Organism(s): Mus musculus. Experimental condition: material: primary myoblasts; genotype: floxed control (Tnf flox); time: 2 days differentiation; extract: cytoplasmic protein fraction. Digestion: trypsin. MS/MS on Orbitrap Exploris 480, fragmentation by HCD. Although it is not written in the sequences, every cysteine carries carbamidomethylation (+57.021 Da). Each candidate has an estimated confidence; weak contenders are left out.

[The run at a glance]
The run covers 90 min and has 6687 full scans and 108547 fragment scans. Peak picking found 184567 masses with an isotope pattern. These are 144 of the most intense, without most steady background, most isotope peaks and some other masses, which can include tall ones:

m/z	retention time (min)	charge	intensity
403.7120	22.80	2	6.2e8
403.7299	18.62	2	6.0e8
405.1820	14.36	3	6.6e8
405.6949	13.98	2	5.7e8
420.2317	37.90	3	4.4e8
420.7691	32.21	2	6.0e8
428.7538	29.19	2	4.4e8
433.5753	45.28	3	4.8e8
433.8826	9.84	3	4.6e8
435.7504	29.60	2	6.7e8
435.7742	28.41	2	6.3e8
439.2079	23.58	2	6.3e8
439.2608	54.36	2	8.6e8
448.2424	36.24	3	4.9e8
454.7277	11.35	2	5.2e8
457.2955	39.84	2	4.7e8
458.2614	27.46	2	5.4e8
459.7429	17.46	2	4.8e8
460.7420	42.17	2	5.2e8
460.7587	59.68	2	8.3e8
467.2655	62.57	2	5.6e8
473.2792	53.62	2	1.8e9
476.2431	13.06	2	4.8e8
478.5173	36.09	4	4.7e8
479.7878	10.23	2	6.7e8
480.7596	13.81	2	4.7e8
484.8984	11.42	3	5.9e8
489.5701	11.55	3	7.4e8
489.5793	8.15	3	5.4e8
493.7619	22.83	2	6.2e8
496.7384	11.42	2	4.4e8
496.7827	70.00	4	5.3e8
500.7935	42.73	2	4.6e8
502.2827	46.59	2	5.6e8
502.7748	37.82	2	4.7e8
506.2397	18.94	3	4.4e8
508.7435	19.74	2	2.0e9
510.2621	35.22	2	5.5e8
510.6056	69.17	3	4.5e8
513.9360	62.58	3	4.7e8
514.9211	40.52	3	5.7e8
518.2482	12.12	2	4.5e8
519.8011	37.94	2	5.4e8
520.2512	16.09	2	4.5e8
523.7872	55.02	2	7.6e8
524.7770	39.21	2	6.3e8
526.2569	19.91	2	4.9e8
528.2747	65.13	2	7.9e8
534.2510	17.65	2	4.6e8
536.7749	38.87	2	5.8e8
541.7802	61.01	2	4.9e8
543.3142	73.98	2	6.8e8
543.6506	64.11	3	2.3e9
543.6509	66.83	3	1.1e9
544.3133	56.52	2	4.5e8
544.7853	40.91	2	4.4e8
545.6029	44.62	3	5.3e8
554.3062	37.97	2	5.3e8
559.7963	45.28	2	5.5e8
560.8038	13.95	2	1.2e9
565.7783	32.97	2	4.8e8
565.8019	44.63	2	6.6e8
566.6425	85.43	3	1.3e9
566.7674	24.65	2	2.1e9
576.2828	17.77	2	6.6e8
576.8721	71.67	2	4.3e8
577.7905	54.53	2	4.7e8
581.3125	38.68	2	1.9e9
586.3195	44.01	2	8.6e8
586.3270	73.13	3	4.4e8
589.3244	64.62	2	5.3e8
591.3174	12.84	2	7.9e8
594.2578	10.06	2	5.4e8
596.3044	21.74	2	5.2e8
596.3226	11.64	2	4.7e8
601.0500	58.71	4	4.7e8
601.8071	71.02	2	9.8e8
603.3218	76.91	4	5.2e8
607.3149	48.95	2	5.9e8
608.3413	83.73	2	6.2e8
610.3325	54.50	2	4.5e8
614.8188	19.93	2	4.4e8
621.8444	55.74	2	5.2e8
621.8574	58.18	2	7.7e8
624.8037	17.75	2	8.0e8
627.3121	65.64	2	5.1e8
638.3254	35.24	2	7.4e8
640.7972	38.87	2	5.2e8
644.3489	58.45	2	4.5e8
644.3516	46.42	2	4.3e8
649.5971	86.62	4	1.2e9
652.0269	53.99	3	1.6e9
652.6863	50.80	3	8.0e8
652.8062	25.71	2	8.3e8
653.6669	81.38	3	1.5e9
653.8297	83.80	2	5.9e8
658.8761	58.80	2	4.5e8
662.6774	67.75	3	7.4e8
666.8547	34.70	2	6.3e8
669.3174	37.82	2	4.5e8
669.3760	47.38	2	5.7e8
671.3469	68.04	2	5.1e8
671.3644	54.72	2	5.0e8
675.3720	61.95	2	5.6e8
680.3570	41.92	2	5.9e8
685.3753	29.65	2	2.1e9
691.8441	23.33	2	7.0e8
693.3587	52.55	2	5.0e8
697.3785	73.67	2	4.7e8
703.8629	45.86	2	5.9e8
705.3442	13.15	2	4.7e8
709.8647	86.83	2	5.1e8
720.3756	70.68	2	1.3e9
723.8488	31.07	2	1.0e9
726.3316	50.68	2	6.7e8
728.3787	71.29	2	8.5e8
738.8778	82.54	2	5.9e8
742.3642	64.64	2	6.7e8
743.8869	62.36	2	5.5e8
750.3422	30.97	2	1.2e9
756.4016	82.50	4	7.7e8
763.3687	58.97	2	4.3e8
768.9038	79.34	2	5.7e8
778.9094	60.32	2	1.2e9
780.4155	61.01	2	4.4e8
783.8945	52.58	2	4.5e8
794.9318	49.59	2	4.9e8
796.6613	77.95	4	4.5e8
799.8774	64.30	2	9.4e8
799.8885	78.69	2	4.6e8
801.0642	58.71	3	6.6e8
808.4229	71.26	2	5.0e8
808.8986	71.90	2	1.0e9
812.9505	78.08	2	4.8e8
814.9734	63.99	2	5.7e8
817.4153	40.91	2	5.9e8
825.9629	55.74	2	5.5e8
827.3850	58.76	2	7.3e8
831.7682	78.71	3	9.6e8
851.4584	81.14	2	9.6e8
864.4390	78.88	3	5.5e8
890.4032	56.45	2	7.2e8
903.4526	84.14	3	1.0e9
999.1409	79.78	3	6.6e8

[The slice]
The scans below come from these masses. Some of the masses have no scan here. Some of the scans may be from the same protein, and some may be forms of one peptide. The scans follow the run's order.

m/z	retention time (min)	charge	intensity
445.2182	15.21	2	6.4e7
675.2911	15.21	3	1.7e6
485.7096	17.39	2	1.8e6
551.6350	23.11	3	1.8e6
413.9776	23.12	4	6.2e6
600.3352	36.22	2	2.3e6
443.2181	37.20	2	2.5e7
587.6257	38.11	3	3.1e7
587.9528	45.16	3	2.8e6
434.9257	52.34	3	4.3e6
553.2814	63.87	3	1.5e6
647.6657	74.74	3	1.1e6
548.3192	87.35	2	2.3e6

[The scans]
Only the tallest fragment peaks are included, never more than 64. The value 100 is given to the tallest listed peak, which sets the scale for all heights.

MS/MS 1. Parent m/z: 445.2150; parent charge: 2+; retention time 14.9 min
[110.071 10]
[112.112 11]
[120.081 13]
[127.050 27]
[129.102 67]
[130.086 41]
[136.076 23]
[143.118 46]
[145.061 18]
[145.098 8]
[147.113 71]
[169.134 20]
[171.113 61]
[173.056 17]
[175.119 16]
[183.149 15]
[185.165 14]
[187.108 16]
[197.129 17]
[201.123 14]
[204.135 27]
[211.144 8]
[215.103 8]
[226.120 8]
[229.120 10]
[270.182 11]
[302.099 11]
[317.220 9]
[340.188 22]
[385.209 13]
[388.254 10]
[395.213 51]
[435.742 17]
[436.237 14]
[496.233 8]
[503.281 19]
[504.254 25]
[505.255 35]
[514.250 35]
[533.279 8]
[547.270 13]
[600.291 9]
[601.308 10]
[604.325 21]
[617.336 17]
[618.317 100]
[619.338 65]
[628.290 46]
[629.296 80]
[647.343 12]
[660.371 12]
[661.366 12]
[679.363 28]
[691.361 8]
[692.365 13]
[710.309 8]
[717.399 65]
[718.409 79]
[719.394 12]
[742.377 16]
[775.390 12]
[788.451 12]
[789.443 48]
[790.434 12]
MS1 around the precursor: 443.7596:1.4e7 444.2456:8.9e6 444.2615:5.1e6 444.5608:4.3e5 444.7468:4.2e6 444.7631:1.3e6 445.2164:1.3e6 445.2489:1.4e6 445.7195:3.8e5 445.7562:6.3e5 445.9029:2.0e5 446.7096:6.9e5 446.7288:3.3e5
Annotated peaks: 147.113 y1 +K, 204.135 y2 +G, 317.220 y3 +L, 388.254 y4 +A, 503.281 y5 +D, 618.317 y6 +D, 173.056 b2 +GD, 129.102 y1-H2O, 130.086 y1-NH3, 187.108 y2-NH3, 600.291 y6-H2O, 145.061 a2, 302.099 internal-DDA
Putative peptide: GDVDDALGK [strong]
Source protein: ER degradation-enhancing alpha-mannosidase-like protein 3 (Edem3, Q2HXL6)

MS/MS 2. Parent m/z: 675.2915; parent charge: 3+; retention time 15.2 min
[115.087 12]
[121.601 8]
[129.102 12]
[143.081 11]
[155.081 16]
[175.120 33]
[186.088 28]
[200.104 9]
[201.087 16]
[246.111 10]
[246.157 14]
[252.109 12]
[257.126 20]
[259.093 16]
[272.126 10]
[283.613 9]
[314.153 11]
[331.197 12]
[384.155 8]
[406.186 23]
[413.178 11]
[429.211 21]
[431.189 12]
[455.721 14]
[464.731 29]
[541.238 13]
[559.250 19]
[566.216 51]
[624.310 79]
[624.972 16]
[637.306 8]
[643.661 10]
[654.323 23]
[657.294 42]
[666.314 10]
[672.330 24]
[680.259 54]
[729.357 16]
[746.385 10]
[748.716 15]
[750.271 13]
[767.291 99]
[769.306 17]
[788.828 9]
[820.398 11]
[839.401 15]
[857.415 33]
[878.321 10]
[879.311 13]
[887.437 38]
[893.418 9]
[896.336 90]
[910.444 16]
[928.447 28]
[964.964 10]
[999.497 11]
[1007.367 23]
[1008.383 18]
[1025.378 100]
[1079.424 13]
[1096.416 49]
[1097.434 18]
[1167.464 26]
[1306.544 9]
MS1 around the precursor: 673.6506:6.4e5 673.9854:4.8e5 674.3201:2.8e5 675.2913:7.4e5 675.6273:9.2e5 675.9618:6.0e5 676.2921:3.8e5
Annotated peaks: 175.120 y1 +R, 246.157 y2 +A, 406.186 y3 +C, 566.216 y4 +C, 283.613 y4^2, 680.259 y5 +N, 767.291 y6 +S, 384.155 y6^2, 896.336 y7 +E, 1025.378 y8 +E, 1096.416 y9 +A, 1167.464 y10 +A, 246.111 b3 +SGT, 431.189 b5 +GQ, 559.250 b6 +Q, 672.330 b7 +L, 729.357 b8 +G, 857.415 b9 +Q, 928.447 b10 +A, 999.497 b11 +A, 750.271 y6-NH3, 878.321 y7-H2O, 879.311 y7-NH3, 1007.367 y8-H2O, 788.828 y14-NH3^2, 413.178 b5-H2O, 541.238 b6-H2O, 654.323 b7-H2O, 839.401 b9-H2O, 910.444 b10-H2O, 115.087 internal-AA-CO, 143.081 internal-AA, 186.088 internal-GQ, 200.104 internal-QA, 201.087 internal-AE, 257.126 internal-QQ, 259.093 internal-EE, 272.126 internal-AAE
Putative peptide: SGTGQQLGQAAEESNCCAR [very strong]
Source protein: Phospholipid scramblase 3 (Plscr3, Q9JIZ9)

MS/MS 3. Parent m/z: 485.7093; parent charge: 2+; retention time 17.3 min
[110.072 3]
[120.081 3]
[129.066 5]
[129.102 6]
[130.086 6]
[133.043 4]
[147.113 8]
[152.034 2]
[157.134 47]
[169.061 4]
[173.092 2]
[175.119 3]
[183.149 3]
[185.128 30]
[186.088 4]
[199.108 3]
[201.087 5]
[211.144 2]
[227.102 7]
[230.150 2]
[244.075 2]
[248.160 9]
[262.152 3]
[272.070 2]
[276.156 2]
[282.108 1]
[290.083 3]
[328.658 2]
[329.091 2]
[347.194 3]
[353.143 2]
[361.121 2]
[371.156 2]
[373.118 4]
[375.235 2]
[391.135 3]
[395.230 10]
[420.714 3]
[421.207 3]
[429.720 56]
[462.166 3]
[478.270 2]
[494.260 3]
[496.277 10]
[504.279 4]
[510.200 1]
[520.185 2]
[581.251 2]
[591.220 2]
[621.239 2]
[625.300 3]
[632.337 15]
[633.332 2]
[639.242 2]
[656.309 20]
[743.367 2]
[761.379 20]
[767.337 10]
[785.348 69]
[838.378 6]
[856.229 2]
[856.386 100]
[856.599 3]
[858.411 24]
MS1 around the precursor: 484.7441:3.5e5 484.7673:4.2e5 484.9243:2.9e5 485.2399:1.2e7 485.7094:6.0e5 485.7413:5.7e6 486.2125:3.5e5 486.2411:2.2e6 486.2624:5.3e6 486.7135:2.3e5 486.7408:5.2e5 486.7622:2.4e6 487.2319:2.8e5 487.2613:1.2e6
Annotated peaks: 147.113 y1 +K, 276.156 y2 +E, 347.194 y3 +A, 494.260 y4 +F, 625.300 y5 +M, 186.088 b2 +GQ, 129.102 y1-H2O, 130.086 y1-NH3, 169.061 b2-NH3, 329.091 b3-NH3, 120.081 imm(F), 133.043 imm(C(cam))
Putative peptide: GQCMFAEK [strong]
Source protein: ER degradation-enhancing alpha-mannosidase-like protein 3 (Edem3, Q2HXL6)
Likely interfering peptide: LPEQELSR, charge 2, m/z 486.26; its peaks: 175.119 y1, 211.144 b2, 262.152 y2, 375.235 y3, 504.279 y4, 632.337 y5, 761.379 y6

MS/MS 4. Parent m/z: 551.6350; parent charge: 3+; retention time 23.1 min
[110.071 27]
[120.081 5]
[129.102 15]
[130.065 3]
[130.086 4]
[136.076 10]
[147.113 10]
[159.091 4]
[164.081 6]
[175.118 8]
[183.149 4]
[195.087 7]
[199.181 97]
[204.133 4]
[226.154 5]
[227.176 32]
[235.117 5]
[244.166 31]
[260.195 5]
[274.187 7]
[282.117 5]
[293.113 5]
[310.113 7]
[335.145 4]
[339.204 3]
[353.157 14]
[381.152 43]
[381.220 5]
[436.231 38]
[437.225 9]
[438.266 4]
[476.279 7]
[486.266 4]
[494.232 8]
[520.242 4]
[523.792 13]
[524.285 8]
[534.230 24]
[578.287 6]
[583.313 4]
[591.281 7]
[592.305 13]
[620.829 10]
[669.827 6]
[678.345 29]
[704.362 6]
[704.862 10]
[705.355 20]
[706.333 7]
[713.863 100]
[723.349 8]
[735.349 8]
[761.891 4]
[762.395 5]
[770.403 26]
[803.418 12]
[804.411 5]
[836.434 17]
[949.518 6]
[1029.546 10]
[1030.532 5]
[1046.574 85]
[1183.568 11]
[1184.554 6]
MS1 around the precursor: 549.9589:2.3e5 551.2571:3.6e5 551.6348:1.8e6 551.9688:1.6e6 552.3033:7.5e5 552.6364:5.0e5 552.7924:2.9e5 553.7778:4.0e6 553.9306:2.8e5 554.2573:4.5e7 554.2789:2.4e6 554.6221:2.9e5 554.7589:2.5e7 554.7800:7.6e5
Annotated peaks: 147.113 y1 +K, 244.166 y2 +P, 381.220 y3 +H, 723.349 y6 +NNN, 836.434 y7 +L, 949.518 y8 +I, 1046.574 y9 +P, 523.792 y9^2, 620.829 y11^2 +GH, 678.345 y12^2 +N[+0.9840], 713.863 y13^2 +A, 770.403 y14^2 +L, 227.176 b2 +LL, 704.362 b7, 705.355 b13^2, 129.102 y1-H2O, 130.086 y1-NH3, 226.154 y2-H2O, 706.333 y6-NH3, 1029.546 y9-NH3, 669.827 y12-NH3^2, 761.891 y14-NH3^2, 199.181 a2, 195.087 internal-GH, 235.117 internal-HP, 310.113 internal-N[+0.9840]GH, 381.152 internal-AN[+0.9840]GH, 110.071 imm(H), 762.395 y14-NH3^2+i
Putative peptide: LLAN[+0.9840]GHPILNNNHPK [very strong]
Source protein: Ceramide synthase 2 (Cers2, Q924Z4)

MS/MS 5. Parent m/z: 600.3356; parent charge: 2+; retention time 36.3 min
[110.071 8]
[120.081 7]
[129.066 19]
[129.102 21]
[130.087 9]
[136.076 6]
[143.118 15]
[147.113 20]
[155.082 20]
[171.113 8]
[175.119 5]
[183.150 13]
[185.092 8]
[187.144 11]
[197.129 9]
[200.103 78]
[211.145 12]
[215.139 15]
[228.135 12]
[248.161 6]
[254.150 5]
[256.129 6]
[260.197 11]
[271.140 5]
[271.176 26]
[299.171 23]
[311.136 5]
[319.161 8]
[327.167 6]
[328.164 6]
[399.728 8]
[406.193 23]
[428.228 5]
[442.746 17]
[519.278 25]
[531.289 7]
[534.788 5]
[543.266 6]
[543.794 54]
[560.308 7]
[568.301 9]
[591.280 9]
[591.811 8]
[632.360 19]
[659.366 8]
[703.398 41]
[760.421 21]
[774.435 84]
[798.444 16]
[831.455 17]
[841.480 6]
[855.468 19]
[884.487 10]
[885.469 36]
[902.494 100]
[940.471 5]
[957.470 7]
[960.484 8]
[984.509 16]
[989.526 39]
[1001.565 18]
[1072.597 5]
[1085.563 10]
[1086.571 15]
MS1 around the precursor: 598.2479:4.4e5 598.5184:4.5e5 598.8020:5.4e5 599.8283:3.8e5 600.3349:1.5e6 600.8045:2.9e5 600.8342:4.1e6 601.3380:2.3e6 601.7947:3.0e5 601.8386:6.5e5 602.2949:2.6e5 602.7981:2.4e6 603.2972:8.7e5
Annotated peaks: 147.113 y1 +K, 260.197 y2 +L, 560.308 y5 +QGD, 659.366 y6 +V, 760.421 y7 +T, 831.455 y8 +A, 902.494 y9 +A, 989.526 y10 +S, 1086.571 y11 +P, 543.794 y11^2, 211.145 b2 +LP, 940.471 b10, 129.102 y1-H2O, 130.087 y1-NH3, 884.487 y9-H2O, 885.469 y9-NH3, 442.746 y9-H2O^2, 534.788 y11-H2O^2, 183.150 a2, 256.129 internal-PSA, 327.167 internal-PSAA
Putative peptide: LPSAATVQGDLK [very strong]
Source protein: E3 ubiquitin-protein ligase RNF213 (Rnf213, E9Q555)

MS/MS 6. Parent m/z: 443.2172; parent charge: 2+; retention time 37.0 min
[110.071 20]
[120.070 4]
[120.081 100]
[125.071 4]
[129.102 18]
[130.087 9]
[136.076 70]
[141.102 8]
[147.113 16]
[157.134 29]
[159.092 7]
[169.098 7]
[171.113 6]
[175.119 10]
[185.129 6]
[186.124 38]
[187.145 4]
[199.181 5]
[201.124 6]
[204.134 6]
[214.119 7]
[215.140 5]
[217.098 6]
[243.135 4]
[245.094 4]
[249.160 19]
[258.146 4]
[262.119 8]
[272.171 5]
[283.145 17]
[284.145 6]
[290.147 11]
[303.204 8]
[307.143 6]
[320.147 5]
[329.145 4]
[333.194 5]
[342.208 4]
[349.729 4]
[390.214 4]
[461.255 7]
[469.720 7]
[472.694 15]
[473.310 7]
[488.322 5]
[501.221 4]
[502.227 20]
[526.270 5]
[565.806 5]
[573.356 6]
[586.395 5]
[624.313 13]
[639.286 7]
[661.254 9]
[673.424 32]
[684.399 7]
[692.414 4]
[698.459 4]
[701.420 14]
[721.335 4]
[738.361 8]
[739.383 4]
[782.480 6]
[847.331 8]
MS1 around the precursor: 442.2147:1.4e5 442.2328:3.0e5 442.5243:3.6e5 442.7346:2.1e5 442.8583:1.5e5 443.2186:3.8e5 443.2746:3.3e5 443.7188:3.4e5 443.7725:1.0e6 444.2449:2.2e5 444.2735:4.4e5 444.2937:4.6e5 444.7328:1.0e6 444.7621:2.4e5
Annotated peaks: 147.113 y1 +K, 333.194 y2 +W, 390.214 y3 +G, 461.255 y4 +A, 624.313 y5 +Y, 738.361 y6 +N, 262.119 b2 +FN, 129.102 y1-H2O, 130.087 y1-NH3, 721.335 y6-NH3, 245.094 b2-NH3, 120.081 imm(F), 136.076 imm(Y), 159.092 imm(W)
Putative peptide: FNYAGWK [strong]
Source protein: Ceramide synthase 2 (Cers2, Q924Z4)

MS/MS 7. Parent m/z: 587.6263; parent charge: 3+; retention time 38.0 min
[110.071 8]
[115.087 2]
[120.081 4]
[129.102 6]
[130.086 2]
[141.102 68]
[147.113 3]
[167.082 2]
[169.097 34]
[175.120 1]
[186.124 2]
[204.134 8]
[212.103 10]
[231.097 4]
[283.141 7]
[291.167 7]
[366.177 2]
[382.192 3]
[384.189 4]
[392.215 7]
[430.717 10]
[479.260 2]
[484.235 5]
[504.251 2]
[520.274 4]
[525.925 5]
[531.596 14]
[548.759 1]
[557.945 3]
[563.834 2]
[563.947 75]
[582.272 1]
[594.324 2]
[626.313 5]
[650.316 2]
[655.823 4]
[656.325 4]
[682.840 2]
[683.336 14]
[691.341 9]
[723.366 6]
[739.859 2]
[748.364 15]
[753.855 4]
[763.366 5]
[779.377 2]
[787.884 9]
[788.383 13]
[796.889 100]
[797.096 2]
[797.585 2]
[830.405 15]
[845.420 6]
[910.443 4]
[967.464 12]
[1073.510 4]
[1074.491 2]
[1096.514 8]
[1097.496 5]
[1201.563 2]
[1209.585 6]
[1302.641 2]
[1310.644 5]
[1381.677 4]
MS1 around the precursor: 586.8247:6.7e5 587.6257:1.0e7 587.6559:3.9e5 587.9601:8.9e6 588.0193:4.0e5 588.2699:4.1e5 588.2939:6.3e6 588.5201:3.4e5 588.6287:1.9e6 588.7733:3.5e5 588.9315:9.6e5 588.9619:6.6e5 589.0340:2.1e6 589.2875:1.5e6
Annotated peaks: 147.113 y1 +K, 204.134 y2 +G, 291.167 y3 +S, 392.215 y4 +T, 520.274 y5 +Q, 683.336 y6 +Y, 830.405 y7 +F, 967.464 y8 +H, 484.235 y8^2, 1096.514 y9 +E, 548.759 y9^2, 1209.585 y10 +L, 1310.644 y11 +T, 655.823 y11^2, 1381.677 y12 +A, 691.341 y12^2, 748.364 y13^2 +N, 796.889 y14^2 +P, 531.596 y14^3, 845.420 y15^2 +P, 563.947 y15^3, 169.097 b2 +AP, 779.377 b14^2, 129.102 y1-H2O, 130.086 y1-NH3, 186.124 y2-H2O, 787.884 y14-H2O^2, 788.383 y14-NH3^2, 141.102 a2, 212.103 internal-PN, 283.141 internal-PNA, 384.189 internal-PNAT, 594.324 internal-PPNATL, 626.313 internal-PNATLE, 110.071 imm(H), 120.081 imm(F), 656.325 y11^2+i
Putative peptide: APPNATLEHFYQTSGK [very strong]
Source protein: Ceramide synthase 2 (Cers2, Q924Z4)

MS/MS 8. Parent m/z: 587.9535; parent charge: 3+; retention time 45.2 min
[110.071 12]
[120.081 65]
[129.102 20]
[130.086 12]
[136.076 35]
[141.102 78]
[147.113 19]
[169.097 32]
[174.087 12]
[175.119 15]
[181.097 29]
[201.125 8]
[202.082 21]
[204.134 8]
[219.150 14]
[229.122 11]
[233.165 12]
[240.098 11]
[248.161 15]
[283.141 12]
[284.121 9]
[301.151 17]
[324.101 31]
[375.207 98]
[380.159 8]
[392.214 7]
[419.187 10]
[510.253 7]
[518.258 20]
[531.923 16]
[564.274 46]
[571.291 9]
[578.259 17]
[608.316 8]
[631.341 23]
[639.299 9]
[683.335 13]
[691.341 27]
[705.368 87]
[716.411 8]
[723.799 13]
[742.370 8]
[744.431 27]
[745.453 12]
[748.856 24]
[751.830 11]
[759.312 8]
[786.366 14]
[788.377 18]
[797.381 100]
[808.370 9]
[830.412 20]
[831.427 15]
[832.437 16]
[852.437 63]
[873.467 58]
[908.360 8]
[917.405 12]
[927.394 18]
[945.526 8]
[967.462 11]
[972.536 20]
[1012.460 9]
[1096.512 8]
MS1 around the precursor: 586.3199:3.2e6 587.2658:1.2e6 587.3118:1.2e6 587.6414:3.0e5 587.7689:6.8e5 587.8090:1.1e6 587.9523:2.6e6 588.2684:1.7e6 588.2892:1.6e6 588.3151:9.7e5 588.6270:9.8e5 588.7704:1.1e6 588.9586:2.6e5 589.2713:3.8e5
Relative to scan 7, the neutral mass is about 0.98 Da heavier. Recurring here: scan 7's y1, y2, y4, y6, y7, y8, y9 and y12^2. Shifted by that mass, divided by the ion's charge: scan 7's y13^2 to 748.856, y14^2 to 797.381, y14^3 to 531.923, y15^3 to 564.274.
Annotated peaks: 147.113 y1 +K, 204.134 y2 +G, 392.214 y4 +TS, 683.335 y6 +YQ, 830.412 y7 +F, 967.462 y8 +H, 1096.512 y9 +E, 691.341 y12^2 +ATL, 748.856 y13^2 +N[+0.9840], 797.381 y14^2 +P, 531.923 y14^3, 564.274 y15^3 +P, 169.097 b2 +AP, 808.370 b15^2, 129.102 y1-H2O, 130.086 y1-NH3, 788.377 y14-H2O^2, 141.102 a2, 110.071 imm(H), 120.081 imm(F), 136.076 imm(Y)
Putative peptide: APPN[+0.9840]ATLEHFYQTSGK [very strong]
Source protein: Ceramide synthase 2 (Cers2, Q924Z4)

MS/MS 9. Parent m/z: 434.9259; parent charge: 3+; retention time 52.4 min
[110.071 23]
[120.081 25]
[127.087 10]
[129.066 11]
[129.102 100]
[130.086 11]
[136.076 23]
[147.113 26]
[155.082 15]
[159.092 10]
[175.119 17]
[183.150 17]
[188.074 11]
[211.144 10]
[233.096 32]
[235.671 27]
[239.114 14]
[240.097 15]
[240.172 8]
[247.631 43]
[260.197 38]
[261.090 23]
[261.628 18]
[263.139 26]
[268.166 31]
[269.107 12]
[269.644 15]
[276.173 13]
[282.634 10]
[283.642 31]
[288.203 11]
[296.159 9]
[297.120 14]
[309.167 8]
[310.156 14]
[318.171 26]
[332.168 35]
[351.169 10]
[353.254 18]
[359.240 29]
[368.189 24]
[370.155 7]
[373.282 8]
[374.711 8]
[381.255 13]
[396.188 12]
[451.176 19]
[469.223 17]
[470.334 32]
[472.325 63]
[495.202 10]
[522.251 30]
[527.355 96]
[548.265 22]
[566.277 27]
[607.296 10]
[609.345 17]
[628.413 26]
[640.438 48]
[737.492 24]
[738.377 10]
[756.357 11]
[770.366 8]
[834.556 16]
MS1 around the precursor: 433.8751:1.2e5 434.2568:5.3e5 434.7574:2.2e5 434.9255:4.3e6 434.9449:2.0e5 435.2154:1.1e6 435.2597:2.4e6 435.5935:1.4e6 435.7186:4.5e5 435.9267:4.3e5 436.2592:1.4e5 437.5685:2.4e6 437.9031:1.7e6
Annotated peaks: 147.113 y1 +K, 260.197 y2 +L, 373.282 y3 +I, 470.334 y4 +P, 235.671 y4^2, 527.355 y5 +G, 640.438 y6 +L, 737.492 y7 +P, 469.223 b4, 566.277 b5 +P, 283.642 b5^2, 332.168 b6^2 +P, 129.102 y1-H2O, 130.086 y1-NH3, 548.265 b5-H2O, 268.166 internal-PLG, 296.159 internal-TPP, 370.155 internal-MHT, 110.071 imm(H)
Putative peptide: VMHTPPLGPILK [very strong]
Source protein: Equilibrative nucleoside transporter 3 (Slc29a3, Q99P65)

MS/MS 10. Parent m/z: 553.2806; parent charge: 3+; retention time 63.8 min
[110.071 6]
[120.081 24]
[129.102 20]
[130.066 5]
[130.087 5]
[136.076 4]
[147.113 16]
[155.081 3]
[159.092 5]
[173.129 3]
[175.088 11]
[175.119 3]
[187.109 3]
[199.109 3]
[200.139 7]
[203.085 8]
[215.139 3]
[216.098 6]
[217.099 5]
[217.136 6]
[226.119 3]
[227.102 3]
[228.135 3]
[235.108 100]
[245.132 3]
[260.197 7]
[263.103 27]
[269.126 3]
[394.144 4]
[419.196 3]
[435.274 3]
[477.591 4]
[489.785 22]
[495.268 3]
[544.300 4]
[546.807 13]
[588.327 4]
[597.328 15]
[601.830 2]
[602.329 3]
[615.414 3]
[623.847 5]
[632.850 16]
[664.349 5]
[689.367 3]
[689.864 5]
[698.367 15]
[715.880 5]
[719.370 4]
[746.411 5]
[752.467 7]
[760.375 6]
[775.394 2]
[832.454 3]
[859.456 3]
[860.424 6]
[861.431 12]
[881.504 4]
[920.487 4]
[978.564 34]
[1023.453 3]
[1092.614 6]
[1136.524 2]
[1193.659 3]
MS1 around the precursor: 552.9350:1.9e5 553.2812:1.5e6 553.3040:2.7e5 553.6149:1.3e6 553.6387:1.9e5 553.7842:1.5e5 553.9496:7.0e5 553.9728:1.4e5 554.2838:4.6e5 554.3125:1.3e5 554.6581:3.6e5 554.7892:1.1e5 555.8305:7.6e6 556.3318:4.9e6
Annotated peaks: 147.113 y1 +K, 260.197 y2 +L, 615.414 y5 +LEI, 752.467 y6 +H, 881.504 y7 +E, 978.564 y8 +P, 489.785 y8^2, 1092.614 y9 +N, 546.807 y9^2, 1193.659 y10 +T, 597.328 y10^2, 632.850 y11^2 +A, 698.367 y12^2 +M, 263.103 b2 +DF, 394.144 b3 +M, 129.102 y1-H2O, 130.087 y1-NH3, 588.327 y10-H2O^2, 623.847 y11-H2O^2, 689.367 y12-H2O^2, 689.864 y12-NH3^2, 235.108 a2, 199.109 internal-PE-CO, 203.085 internal-MA, 216.098 internal-TN, 227.102 internal-PE, 719.370 internal-PEHLEI, 110.071 imm(H), 120.081 imm(F)
Putative peptide: DFMATNPEHLEILK [very strong]
Source protein: ER degradation-enhancing alpha-mannosidase-like protein 3 (Edem3, Q2HXL6)

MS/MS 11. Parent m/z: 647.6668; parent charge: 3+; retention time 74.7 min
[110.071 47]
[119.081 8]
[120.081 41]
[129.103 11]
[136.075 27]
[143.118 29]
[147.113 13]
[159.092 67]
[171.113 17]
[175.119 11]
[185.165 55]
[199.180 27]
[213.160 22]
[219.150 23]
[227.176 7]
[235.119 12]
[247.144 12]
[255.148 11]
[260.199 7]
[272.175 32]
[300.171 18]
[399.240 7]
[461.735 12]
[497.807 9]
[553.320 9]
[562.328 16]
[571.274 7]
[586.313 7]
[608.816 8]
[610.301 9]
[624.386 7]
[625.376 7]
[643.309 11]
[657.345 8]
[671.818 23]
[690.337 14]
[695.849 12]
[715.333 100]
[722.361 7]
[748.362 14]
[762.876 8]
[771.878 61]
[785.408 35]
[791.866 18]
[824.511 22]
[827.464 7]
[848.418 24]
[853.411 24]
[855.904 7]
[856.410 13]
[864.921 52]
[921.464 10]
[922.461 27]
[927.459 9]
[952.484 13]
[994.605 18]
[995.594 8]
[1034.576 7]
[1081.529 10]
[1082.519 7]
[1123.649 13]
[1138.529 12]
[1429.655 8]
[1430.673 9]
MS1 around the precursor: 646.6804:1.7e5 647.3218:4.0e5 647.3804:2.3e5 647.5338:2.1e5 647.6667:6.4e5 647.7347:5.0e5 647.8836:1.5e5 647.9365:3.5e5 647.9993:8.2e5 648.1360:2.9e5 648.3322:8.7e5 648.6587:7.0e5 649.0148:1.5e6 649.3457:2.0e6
Annotated peaks: 175.119 y1 +R, 272.175 y2 +P, 586.313 y4 +WQ, 657.345 y5 +A, 785.408 y7 +GA, 922.461 y8 +H, 461.735 y8^2, 1138.529 y10 +SE, 643.309 y11^2 +F, 671.818 y12^2 +G, 1429.655 y13 +S, 715.333 y13^2, 771.878 y14^2 +L, 864.921 y15^2 +W, 921.464 y16^2 +L, 213.160 b2 +VL, 399.240 b3 +W, 255.148 y2-NH3, 762.876 y14-H2O^2, 855.904 y15-H2O^2, 856.410 y15-NH3^2, 185.165 a2, 300.171 internal-LW, 110.071 imm(H), 120.081 imm(F), 159.092 imm(W)
Putative peptide: VLWLSGFSEHGAAWQPR [very strong]
Source protein: Cytosolic iron-sulfur assembly component 2A (Ciao2a, Q9DCL2)

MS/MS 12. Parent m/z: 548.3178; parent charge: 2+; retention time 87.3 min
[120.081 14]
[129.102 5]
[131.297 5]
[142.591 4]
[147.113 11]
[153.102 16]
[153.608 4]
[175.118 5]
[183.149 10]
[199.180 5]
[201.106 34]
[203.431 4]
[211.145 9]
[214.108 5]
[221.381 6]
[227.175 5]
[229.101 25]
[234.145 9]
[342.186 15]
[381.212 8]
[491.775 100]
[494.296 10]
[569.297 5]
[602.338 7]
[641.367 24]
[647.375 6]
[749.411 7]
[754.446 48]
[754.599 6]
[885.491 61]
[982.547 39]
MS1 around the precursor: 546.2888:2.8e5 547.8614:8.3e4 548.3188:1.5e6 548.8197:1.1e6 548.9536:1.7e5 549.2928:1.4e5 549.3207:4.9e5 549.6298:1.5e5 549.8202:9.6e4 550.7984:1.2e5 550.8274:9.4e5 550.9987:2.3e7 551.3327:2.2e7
Annotated peaks: 147.113 y1 +K, 234.145 y2 +S, 381.212 y3 +F, 494.296 y4 +L, 641.367 y5 +F, 754.446 y6 +L, 885.491 y7 +M, 982.547 y8 +P, 491.775 y8^2, 211.145 b2 +IP, 342.186 b3 +M, 602.338 b5 +LF, 129.102 y1-H2O, 183.149 a2, 201.106 internal-PM-CO, 229.101 internal-PM, 749.411 internal-PMLFLF, 120.081 imm(F)
Putative peptide: IPMLFLFSK [very strong]
Source protein: ER degradation-enhancing alpha-mannosidase-like protein 3 (Edem3, Q2HXL6)

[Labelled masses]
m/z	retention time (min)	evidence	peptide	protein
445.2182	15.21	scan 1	GDVDDALGK	Edem3
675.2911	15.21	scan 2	SGTGQQLGQAAEESNCCAR	Plscr3
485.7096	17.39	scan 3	GQCMFAEK	Edem3
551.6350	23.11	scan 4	LLAN[+0.9840]GHPILNNNHPK	Cers2
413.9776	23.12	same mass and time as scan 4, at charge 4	LLAN[+0.9840]GHPILNNNHPK	Cers2
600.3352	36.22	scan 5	LPSAATVQGDLK	Rnf213
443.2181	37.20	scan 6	FNYAGWK	Cers2
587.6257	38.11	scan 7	APPNATLEHFYQTSGK	Cers2
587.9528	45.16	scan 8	APPN[+0.9840]ATLEHFYQTSGK	Cers2
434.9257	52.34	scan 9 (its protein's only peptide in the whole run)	VMHTPPLGPILK	Slc29a3 (rests on one peptide)
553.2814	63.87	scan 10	DFMATNPEHLEILK	Edem3
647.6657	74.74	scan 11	VLWLSGFSEHGAAWQPR	Ciao2a
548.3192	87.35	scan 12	IPMLFLFSK	Edem3

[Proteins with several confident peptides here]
- Scans 1, 3, 10 and 12: 4 peptides of ER degradation-enhancing alpha-mannosidase-like protein 3 (Edem3, Q2HXL6). These scans cover residues 95-103, 581-594, 713-720 and 763-771 of its 931 residues.
- Scans 4, 6, 7 and 8: 3 peptides of Ceramide synthase 2 (Cers2, Q924Z4). These scans cover residues 78-93, 252-258 and 364-378 of its 380 residues.